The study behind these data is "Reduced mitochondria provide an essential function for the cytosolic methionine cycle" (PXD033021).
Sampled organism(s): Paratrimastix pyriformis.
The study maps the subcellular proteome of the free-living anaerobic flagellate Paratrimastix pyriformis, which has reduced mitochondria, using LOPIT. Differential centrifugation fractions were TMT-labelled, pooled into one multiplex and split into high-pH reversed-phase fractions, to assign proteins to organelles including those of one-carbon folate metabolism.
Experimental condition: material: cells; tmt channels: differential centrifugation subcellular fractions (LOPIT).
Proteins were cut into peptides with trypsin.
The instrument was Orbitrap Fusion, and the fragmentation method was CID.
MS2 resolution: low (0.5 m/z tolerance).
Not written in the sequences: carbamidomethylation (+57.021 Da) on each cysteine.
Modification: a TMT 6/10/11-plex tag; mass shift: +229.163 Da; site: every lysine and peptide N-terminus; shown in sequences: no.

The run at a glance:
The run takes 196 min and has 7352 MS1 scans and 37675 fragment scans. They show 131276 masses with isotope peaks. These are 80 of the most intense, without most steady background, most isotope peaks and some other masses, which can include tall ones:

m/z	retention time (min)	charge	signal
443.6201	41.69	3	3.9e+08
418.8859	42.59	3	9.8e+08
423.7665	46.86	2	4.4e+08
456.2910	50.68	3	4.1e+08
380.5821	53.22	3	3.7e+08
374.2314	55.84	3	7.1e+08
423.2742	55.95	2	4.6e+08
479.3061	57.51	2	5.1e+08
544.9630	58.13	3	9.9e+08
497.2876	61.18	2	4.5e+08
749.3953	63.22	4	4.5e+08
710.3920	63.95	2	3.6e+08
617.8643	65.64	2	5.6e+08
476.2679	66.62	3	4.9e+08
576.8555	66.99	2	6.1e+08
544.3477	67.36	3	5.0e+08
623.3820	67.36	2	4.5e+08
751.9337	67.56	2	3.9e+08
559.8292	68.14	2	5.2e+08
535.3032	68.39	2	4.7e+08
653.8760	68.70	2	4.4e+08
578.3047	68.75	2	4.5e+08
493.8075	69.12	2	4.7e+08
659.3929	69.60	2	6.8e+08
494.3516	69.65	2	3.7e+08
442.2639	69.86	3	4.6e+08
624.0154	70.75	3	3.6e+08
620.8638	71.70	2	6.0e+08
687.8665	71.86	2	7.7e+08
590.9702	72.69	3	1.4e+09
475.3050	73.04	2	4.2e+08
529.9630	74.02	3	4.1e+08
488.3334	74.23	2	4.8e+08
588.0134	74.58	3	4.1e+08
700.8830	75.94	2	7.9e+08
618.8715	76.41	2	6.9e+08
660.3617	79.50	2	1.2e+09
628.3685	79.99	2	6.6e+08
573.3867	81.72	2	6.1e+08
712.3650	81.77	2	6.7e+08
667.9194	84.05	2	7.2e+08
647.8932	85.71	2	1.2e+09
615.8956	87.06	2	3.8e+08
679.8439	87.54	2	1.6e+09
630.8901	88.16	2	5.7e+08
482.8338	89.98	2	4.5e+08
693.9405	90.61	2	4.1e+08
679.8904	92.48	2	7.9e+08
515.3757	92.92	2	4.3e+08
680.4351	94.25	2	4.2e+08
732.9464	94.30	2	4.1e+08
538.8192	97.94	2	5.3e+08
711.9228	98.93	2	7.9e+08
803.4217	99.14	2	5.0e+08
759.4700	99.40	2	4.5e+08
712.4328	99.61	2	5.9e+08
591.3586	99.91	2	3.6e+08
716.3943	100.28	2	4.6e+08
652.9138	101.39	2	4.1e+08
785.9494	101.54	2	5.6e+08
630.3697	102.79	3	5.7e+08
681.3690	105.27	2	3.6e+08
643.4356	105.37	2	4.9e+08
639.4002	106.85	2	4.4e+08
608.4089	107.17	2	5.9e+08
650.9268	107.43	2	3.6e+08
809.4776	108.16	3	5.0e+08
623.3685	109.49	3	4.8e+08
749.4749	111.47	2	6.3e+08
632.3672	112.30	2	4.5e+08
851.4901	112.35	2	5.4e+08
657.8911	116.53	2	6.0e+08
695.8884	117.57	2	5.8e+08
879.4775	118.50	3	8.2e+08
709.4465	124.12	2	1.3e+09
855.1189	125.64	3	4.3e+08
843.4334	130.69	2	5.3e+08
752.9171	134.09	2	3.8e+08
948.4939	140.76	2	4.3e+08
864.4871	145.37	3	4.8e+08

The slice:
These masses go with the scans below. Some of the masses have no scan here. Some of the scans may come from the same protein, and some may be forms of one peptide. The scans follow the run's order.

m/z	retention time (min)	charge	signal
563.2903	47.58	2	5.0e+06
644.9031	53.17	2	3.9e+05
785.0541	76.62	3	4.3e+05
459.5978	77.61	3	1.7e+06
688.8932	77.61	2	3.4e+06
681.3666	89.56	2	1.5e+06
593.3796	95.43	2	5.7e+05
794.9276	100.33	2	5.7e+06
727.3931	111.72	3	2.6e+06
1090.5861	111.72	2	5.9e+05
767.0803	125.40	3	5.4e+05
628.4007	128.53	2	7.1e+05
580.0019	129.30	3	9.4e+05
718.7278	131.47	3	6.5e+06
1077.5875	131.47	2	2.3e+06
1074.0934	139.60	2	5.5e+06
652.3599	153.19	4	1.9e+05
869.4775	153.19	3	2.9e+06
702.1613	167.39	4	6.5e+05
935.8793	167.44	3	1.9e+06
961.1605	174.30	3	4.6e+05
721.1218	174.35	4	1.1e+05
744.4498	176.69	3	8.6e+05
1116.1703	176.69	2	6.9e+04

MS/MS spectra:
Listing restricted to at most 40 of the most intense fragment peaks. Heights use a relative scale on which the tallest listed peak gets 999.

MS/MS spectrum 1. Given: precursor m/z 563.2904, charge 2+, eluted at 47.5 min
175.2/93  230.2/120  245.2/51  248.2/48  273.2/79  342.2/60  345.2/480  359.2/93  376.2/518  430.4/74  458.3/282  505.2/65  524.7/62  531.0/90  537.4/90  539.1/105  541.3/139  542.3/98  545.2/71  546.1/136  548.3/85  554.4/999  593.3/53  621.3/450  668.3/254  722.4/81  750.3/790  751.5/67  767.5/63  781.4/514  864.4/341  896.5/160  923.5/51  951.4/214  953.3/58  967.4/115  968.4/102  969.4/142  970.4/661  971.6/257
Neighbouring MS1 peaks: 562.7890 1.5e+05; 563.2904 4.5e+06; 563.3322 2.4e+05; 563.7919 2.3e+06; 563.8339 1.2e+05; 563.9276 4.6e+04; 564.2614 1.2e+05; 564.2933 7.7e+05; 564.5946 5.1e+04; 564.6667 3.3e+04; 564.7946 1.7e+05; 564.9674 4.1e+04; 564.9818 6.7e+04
Peak identities:
y1	175.2
y2-17	245.2
b1	345.2
y3-17	359.2
y3	376.2
a2	430.4
b2	458.3
y4	505.2
p-18^2+	554.4
a3	593.3
b3	621.3
y5	668.3
a4	722.4
b4	750.3
b4 M+1	751.5
y6	781.4
b5	864.4
a6	923.5
b6	951.4
Putative peptide: DIYENSR [99%]

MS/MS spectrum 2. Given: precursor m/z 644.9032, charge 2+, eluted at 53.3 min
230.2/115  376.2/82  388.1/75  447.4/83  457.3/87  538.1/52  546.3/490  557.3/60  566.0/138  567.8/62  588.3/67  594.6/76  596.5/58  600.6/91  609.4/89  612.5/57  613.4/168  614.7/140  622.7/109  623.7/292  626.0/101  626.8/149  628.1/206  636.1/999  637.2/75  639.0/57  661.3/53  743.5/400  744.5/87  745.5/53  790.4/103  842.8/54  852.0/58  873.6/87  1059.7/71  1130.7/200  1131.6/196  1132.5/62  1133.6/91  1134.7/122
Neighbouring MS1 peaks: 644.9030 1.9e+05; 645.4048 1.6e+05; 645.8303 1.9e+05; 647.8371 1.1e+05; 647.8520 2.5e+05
Peak identities:
y1	376.2
y2	447.4
b6^2+	457.3
y3	546.3
p-18^2+	636.1
y4	661.3
b4	743.5
b4 M+1	744.5
y5	790.4
Putative peptide: LREDVAK [95%]

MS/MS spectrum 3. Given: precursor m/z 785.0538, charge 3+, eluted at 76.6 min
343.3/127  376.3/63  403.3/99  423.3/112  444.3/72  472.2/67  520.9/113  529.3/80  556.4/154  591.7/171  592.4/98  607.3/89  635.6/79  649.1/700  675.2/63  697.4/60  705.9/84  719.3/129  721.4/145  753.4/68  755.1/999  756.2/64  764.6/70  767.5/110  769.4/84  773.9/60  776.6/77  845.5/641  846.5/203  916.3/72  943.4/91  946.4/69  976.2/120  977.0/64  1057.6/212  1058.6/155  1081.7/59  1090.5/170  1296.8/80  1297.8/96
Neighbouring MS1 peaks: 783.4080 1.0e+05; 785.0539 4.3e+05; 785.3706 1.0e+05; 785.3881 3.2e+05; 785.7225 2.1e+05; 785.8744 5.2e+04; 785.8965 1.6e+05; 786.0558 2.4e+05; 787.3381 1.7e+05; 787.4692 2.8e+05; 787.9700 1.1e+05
Peak identities:
b1	343.3
y3	403.3
y7^2+	423.3
b7^2+ or y9-17^2+	520.9
y9^2+	529.3
b8^2+	556.4
b9^2+	591.7
b10^2+	649.1
y13^2+	705.9
b12^2+	755.1
y7	845.5
y7 M+1	846.5
y8-17 or b6	943.4
b16^2+	976.2
y9	1057.6
y9 M+1	1058.6
b18^2+	1090.5
b10	1296.8
Putative peptide: LRDEEAPAANPDPTEDLDR [99%]

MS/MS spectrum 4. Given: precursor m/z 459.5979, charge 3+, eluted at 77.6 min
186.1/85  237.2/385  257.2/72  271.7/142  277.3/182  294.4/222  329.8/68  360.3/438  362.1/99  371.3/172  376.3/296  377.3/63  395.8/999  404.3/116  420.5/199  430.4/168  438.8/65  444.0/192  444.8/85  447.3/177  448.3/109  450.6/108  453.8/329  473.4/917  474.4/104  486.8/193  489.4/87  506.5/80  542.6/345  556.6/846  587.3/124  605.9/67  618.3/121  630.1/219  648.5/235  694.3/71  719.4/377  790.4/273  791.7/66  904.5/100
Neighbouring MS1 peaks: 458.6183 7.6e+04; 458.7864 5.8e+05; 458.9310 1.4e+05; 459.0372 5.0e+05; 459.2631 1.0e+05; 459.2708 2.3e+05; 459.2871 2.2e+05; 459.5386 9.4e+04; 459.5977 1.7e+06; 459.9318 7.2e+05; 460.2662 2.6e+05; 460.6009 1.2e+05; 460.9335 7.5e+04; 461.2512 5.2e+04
Peak identities:
y2^2+	237.2
y3^2+	294.4
y4^2+	329.8
b5^2+	360.3
y1	376.3
y1 M+1	377.3
b6^2+	395.8
b7-18^2+	444.0
p-18^3+	453.8
y2	473.4
y2 M+1	474.4
a3	489.4
y3	587.3
b4	648.5
b5	719.4
b6	790.4
b7	904.5
Putative peptide: VGMMAANPK [99%]

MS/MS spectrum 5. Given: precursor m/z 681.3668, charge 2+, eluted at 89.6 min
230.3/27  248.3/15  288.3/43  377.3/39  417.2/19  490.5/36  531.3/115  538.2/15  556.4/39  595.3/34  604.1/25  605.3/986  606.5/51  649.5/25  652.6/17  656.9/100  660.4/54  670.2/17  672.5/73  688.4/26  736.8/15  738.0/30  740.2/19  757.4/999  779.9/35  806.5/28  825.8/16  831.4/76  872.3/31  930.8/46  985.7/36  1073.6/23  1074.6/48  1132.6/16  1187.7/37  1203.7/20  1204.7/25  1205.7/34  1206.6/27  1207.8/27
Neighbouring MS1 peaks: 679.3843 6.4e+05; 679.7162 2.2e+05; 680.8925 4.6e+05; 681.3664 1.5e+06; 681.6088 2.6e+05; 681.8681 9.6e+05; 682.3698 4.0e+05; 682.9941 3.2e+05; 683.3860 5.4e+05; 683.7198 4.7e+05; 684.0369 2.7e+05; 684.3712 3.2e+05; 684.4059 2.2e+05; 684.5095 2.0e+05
Peak identities:
b1	377.3
b2	490.5
y4	531.3
b3	605.3
y5	660.4
p-18^2+	672.5
y6	757.4
b5	831.4
y7	872.3
b6	930.8
y8	985.7
b8	1187.7
Putative peptide: FLDPEVQER [99%]

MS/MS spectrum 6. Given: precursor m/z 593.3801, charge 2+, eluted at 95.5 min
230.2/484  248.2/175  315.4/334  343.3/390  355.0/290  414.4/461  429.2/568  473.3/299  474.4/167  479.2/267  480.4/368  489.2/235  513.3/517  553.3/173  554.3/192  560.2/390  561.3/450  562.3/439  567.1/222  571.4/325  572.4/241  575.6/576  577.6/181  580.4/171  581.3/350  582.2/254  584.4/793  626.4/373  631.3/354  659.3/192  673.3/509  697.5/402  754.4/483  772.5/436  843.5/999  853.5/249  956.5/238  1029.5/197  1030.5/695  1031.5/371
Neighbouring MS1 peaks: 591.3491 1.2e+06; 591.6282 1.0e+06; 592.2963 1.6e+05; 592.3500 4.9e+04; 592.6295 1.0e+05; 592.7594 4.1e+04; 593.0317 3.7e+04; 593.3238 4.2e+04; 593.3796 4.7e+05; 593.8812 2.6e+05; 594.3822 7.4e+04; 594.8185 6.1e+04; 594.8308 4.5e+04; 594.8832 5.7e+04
Peak identities:
a1	315.4
b1	343.3
b2	414.4
y5	489.2
b3	513.3
y6	560.2
p-18^2+	584.4
b4	626.4
y7	673.3
b5	697.5
b6	754.4
y8	772.5
y9	843.5
b7	853.5
Putative peptide: LAVIAGVGTR [99%]

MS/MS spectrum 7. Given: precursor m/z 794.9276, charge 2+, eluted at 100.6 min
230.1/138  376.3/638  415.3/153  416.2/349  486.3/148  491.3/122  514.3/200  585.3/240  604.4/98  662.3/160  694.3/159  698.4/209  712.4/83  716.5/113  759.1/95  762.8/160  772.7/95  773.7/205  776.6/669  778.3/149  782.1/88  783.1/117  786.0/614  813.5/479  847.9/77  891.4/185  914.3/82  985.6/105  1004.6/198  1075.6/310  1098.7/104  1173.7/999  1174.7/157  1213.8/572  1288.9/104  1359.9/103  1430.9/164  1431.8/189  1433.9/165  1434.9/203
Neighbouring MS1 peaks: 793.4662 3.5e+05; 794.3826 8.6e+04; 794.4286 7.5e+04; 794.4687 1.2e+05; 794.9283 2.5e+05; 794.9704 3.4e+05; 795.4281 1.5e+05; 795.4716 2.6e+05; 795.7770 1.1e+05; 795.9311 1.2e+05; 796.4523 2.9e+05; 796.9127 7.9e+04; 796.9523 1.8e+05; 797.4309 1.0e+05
Peak identities: none
Putative peptide: none found

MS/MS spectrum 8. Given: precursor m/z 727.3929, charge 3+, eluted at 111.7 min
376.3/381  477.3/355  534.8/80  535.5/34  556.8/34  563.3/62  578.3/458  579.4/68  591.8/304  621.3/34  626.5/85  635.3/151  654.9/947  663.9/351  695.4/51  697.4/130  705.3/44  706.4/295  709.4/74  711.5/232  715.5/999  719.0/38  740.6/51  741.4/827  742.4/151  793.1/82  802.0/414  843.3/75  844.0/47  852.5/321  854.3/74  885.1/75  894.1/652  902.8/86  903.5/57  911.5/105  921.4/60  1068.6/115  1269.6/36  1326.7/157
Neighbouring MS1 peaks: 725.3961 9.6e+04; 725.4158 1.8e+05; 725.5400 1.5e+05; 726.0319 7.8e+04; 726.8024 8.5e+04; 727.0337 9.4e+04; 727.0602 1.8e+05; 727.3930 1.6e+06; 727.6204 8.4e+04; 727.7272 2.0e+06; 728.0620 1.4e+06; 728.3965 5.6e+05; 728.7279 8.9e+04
Peak identities:
y1	376.3
y2	477.3
b7^2+	534.8
y9^2+	556.8
y3	578.3
y3 M+1	579.4
b9^2+	591.8
y10-18^2+	621.3
b10-18^2+	626.5
b10^2+	635.3
b11-18^2+	654.9
b11^2+	663.9
b12-18^2+	711.5
y4	741.4
y4 M+1	742.4
b13-18^2+	793.1
b13^2+	802.0
b14^2+	852.5
b15-18^2+	894.1
b15^2+	902.8
y6	911.5
b6	921.4
b7	1068.6
b10	1269.6
b11	1326.7
Putative peptide: YVVTDNFGGSGIYTTK [98%]

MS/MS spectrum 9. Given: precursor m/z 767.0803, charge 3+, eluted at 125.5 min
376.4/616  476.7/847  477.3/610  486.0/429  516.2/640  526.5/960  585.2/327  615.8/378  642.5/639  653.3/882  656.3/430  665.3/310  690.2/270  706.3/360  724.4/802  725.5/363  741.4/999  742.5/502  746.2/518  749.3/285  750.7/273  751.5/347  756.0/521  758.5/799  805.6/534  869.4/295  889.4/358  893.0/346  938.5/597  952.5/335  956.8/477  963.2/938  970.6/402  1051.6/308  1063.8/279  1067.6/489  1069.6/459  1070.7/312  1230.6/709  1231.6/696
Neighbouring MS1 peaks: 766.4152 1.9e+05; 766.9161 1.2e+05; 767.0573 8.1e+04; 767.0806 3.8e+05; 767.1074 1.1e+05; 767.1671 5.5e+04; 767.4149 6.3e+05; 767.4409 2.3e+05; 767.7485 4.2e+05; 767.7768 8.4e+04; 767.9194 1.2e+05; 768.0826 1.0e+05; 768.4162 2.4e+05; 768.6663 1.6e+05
Peak identities:
y4	516.2
b3	585.2
y10^2+	615.8
b4	642.5
y5	653.3
y11^2+	665.3
y6-18	706.3
y6	724.4
y6 M+1	725.5
b5	741.4
b5 M+1	742.5
b6	869.4
y8	938.5
b15^2+	956.8
b7	970.6
y9	1067.6
b8	1069.6
b8 M+1	1070.7
y10	1230.6
Putative peptide: LEIGVQTVYEDVAHQVNR [99%]

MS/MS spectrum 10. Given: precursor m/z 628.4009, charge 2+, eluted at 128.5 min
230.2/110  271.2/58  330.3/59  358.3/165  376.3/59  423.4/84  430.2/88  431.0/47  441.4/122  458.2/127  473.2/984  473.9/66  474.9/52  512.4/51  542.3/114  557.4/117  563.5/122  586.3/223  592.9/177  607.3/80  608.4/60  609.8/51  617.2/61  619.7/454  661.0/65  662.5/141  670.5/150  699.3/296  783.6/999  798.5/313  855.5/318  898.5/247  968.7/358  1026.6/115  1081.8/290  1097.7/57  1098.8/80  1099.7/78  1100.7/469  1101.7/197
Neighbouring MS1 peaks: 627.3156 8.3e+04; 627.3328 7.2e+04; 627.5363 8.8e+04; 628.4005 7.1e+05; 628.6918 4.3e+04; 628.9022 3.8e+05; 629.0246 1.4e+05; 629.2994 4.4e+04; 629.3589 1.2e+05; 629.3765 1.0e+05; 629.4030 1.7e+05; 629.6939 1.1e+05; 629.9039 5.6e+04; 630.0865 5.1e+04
Peak identities:
y2-17	271.2
a1	330.3
b1	358.3
y4	458.2
b2	473.2
y5	557.4
b3	586.3
p-18^2+	619.7
y6	670.5
b4	699.3
y7	783.6
b5	798.5
b6	855.5
y8	898.5
b7	968.7
b8	1081.8
Putative peptide: QDILVGLLR [99%]

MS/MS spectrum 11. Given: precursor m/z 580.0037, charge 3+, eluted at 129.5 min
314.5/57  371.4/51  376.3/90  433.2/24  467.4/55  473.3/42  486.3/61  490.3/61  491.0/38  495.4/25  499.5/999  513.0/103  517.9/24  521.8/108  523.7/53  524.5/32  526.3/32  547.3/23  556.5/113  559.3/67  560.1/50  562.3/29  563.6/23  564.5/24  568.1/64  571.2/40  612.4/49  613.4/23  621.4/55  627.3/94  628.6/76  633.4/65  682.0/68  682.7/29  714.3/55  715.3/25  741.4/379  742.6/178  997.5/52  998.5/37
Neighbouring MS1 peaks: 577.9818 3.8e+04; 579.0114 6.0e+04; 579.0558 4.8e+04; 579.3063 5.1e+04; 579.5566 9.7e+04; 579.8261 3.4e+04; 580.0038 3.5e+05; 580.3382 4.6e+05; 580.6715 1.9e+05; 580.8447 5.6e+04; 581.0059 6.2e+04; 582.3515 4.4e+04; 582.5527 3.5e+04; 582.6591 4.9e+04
Peak identities:
y9^2+	499.5
b8^2+	513.0
b9-18^2+	547.3
b9^2+	556.5
b4	612.4
b4 M+1	613.4
y5	627.3
y6	714.3
y6 M+1	715.3
b5	741.4
b5 M+1	742.6
y9	997.5
y9 M+1	998.5
Putative peptide: VLGLEPDASPLEIR [90%]

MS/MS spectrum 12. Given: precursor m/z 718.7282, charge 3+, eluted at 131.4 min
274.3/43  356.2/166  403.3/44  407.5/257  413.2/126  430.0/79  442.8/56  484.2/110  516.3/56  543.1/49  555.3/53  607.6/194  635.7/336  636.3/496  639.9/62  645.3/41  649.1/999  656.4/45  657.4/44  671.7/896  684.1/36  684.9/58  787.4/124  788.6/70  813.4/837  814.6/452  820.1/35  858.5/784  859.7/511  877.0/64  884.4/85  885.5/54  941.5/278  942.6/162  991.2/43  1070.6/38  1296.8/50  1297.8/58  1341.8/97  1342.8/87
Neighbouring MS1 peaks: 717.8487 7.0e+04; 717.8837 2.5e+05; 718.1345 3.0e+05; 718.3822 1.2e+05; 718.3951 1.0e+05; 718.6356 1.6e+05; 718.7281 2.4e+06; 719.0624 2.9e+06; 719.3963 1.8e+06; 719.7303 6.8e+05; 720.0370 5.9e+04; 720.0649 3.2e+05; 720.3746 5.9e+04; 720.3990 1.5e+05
Peak identities:
y2	274.3
y3	403.3
y7^2+	407.5
y8^2+	442.8
y4	516.3
b3	555.3
b9^2+	607.6
b10^2+	636.3
y12-18^2+	639.9
y5	645.3
y12^2+	649.1
b4	656.4
b11^2+	671.7
b5	787.4
b5 M+1	788.6
y7	813.4
y7 M+1	814.6
b14^2+	820.1
b6	858.5
b6 M+1	859.7
b15^2+	877.0
y8	884.4
y8 M+1	885.5
y9	941.5
y9 M+1	942.6
y10	1070.6
y12	1296.8
b11	1341.8
b11 M+1	1342.8
Putative peptide: LVLTMAPEEGAPAELEVR [99%]

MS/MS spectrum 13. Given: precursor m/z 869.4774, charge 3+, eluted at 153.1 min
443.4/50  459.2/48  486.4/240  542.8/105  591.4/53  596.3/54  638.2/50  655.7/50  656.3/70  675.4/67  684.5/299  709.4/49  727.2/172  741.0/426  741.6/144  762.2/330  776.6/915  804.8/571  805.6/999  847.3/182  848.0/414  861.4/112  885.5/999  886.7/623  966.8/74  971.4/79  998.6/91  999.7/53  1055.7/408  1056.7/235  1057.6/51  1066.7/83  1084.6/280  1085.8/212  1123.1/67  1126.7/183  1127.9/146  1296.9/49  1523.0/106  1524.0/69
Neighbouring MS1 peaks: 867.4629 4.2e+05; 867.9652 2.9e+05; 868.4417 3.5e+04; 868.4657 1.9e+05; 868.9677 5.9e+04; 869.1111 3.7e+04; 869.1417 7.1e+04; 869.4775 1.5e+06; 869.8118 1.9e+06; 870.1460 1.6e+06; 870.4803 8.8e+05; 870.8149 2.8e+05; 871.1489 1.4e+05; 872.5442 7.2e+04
Peak identities:
y8^2+	443.4
b7^2+	486.4
b8^2+	542.8
b9^2+	591.4
b4	596.3
b11^2+	684.5
b5	709.4
b12^2+	741.0
y15^2+	762.2
b13^2+	776.6
b14^2+	804.8
b15^2+	861.4
y8	885.5
y8 M+1	886.7
b17^2+	966.8
b7	971.4
y9	998.6
y9 M+1	999.7
y10	1055.7
y10 M+1	1056.7
b8	1084.6
b8 M+1	1085.8
y11	1126.7
y11 M+1	1127.9
y13	1296.9
y15	1523.0
y15 M+1	1524.0
Putative peptide: GGDHLFDLPEGLAGLPIAQITSR [99%]

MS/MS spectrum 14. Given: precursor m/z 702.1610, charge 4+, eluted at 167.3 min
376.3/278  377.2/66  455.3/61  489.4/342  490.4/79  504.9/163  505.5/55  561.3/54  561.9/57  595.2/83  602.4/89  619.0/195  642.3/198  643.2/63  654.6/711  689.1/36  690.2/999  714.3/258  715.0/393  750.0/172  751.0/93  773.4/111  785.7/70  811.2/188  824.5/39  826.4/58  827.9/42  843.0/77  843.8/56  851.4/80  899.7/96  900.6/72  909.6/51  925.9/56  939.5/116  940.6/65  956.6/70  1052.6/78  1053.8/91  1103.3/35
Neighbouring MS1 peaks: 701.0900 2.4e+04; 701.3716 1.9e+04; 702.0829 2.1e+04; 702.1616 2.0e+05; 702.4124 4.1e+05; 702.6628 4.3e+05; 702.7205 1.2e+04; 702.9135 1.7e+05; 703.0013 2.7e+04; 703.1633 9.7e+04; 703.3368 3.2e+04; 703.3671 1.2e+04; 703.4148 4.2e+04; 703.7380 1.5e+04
Peak identities:
y1	376.3
y1 M+1	377.2
y2	489.4
y2 M+1	490.4
b8^2+	504.9
y3	602.4
b10^2+	619.0
b4	642.3
b4 M+1	643.2
b11^2+	654.6
b12^2+	690.2
y12^2+	714.3
y13^2+	750.0
b15^2+	824.5
y15^2+	843.0
y6 or y16^2+	899.7
b7	909.6
y7	956.6
Putative peptide: AELVPGLVLDAAPATAMGPEAILK [90%]

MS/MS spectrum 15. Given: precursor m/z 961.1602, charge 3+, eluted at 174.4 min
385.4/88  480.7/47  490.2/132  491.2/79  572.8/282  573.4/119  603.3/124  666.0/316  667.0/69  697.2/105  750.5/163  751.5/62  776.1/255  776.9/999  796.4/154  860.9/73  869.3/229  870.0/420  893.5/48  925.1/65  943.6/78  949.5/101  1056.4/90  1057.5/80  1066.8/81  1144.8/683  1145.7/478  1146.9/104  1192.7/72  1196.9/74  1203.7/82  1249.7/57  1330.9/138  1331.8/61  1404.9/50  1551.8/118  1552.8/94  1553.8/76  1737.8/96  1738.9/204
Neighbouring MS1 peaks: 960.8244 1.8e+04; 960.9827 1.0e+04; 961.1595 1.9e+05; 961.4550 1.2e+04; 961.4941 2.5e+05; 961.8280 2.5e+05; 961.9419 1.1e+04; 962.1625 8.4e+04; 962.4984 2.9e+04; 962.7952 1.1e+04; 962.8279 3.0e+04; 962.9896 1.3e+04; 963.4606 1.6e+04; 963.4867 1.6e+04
Peak identities:
y7^2+	480.7
y3	490.2
y9^2+	572.8
y4	603.3
y10^2+	666.0
y5	750.5
y5 M+1	751.5
y12^2+	796.4
b12^2+	869.3
b6	893.5
y7-17	943.6
b7	1056.4
b16^2+	1066.8
y9	1144.8
y9 M+1	1145.7
b18^2+	1196.9
b8	1203.7
y10	1330.9
y10 M+1	1331.8
b10	1404.9
b11	1551.8
b11 M+1	1552.8
b12	1737.8
Putative peptide: QEDAYGYFSNFWPSPIFLGGK [99%]

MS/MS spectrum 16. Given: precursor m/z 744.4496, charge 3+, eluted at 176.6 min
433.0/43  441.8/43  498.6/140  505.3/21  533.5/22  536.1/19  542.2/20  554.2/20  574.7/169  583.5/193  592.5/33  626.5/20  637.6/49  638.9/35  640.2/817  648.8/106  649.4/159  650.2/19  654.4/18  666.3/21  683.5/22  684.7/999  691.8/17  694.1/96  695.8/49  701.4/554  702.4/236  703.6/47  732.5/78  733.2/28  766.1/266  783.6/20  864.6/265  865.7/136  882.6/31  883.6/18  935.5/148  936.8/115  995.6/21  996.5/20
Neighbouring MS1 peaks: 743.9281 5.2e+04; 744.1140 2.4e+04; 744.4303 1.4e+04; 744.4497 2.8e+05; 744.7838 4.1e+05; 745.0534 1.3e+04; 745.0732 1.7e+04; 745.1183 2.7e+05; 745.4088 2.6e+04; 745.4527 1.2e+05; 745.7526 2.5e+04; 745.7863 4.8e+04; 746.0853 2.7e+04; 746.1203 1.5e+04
Peak identities:
b7^2+	498.6
y2	505.3
b9-18^2+	583.5
b9^2+	592.5
b10-18^2+	640.2
b10^2+	649.4
y4-18	683.5
b11^2+	684.7
y4	701.4
y4 M+1	702.4
b12^2+	766.1
y5 or b6-18	864.6
b6	882.6
b6 M+1	883.6
y6	935.5
b7	995.6
Putative peptide: LTPLEVLSTLAYPVKE [99%]

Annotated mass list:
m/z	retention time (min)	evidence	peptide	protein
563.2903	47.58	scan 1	DIYENSR	6-deoxyerythronolide-B synthase EryA1 (A0ABQ8UUU9)
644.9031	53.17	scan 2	LREDVAK	protein-tyrosine-phosphatase (A0ABQ8UYB5)
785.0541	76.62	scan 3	LRDEEAPAANPDPTEDLDR	Ap4A phosphorylase II (A0ABQ8URV1)
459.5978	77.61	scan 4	VGMMAANPK	6-deoxyerythronolide-B synthase EryA1 (A0ABQ8UUU9)
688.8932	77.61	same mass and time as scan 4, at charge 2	VGMMAANPK	6-deoxyerythronolide-B synthase EryA1 (A0ABQ8UUU9)
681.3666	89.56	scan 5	FLDPEVQER	6-deoxyerythronolide-B synthase EryA1 (A0ABQ8UUU9)
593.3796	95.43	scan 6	LAVIAGVGTR	Elongator complex protein 3 (A0ABQ8UII1)
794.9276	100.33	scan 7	unknown	-
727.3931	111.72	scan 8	YVVTDNFGGSGIYTTK	F5/8 type C domain-containing protein (A0ABQ8UMP8)
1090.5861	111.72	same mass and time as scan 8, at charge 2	YVVTDNFGGSGIYTTK	F5/8 type C domain-containing protein (A0ABQ8UMP8)
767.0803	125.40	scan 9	LEIGVQTVYEDVAHQVNR	Elongator complex protein 3 (A0ABQ8UII1)
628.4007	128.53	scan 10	QDILVGLLR	Elongator complex protein 3 (A0ABQ8UII1)
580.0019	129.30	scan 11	VLGLEPDASPLEIR	protein-tyrosine-phosphatase (A0ABQ8UYB5)
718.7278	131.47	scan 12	LVLTMAPEEGAPAELEVR	6-deoxyerythronolide-B synthase EryA1 (A0ABQ8UUU9)
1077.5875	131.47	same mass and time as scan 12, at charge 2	LVLTMAPEEGAPAELEVR	6-deoxyerythronolide-B synthase EryA1 (A0ABQ8UUU9)
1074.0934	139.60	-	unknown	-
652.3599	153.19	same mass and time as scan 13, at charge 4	GGDHLFDLPEGLAGLPIAQITSR	F5/8 type C domain-containing protein (A0ABQ8UMP8)
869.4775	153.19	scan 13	GGDHLFDLPEGLAGLPIAQITSR	F5/8 type C domain-containing protein (A0ABQ8UMP8)
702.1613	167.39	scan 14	AELVPGLVLDAAPATAMGPEAILK	6-deoxyerythronolide-B synthase EryA1 (A0ABQ8UUU9)
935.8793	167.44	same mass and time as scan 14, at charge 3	AELVPGLVLDAAPATAMGPEAILK	6-deoxyerythronolide-B synthase EryA1 (A0ABQ8UUU9)
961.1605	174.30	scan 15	QEDAYGYFSNFWPSPIFLGGK	6-deoxyerythronolide-B synthase EryA1 (A0ABQ8UUU9)
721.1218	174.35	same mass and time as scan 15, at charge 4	QEDAYGYFSNFWPSPIFLGGK	6-deoxyerythronolide-B synthase EryA1 (A0ABQ8UUU9)
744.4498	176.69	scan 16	LTPLEVLSTLAYPVKE	Ap4A phosphorylase II (A0ABQ8URV1)
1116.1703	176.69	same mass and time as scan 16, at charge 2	LTPLEVLSTLAYPVKE	Ap4A phosphorylase II (A0ABQ8URV1)

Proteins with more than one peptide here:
- Scans 1, 4, 5, 12, 14 and 15: 6 peptides of 6-deoxyerythronolide-B synthase EryA1 (PAPYR_2110, A0ABQ8UUU9). These scans cover residues 4298-4304, 4380-4397, 4596-4604, 5015-5038, 6076-6096 and 6110-6118 of its 6229 residues.
- Scans 2 and 11: 2 peptides of protein-tyrosine-phosphatase (PAPYR_1863, A0ABQ8UYB5). These scans cover residues 376-382 and 434-447 of its 552 residues.
- Scans 3 and 16: 2 peptides of Ap4A phosphorylase II (PAPYR_3645, A0ABQ8URV1). These scans cover residues 312-330 and 371-386 of its 386 residues.
- Scans 6, 9 and 10: 3 peptides of Elongator complex protein 3 (PAPYR_5093, A0ABQ8UII1). These scans cover residues 216-233, 418-426 and 562-571 of its 591 residues.
- Scans 8 and 13: 2 peptides of F5/8 type C domain-containing protein (PAPYR_3495, A0ABQ8UMP8). These scans cover residues 102-124 and 142-157 of its 167 residues.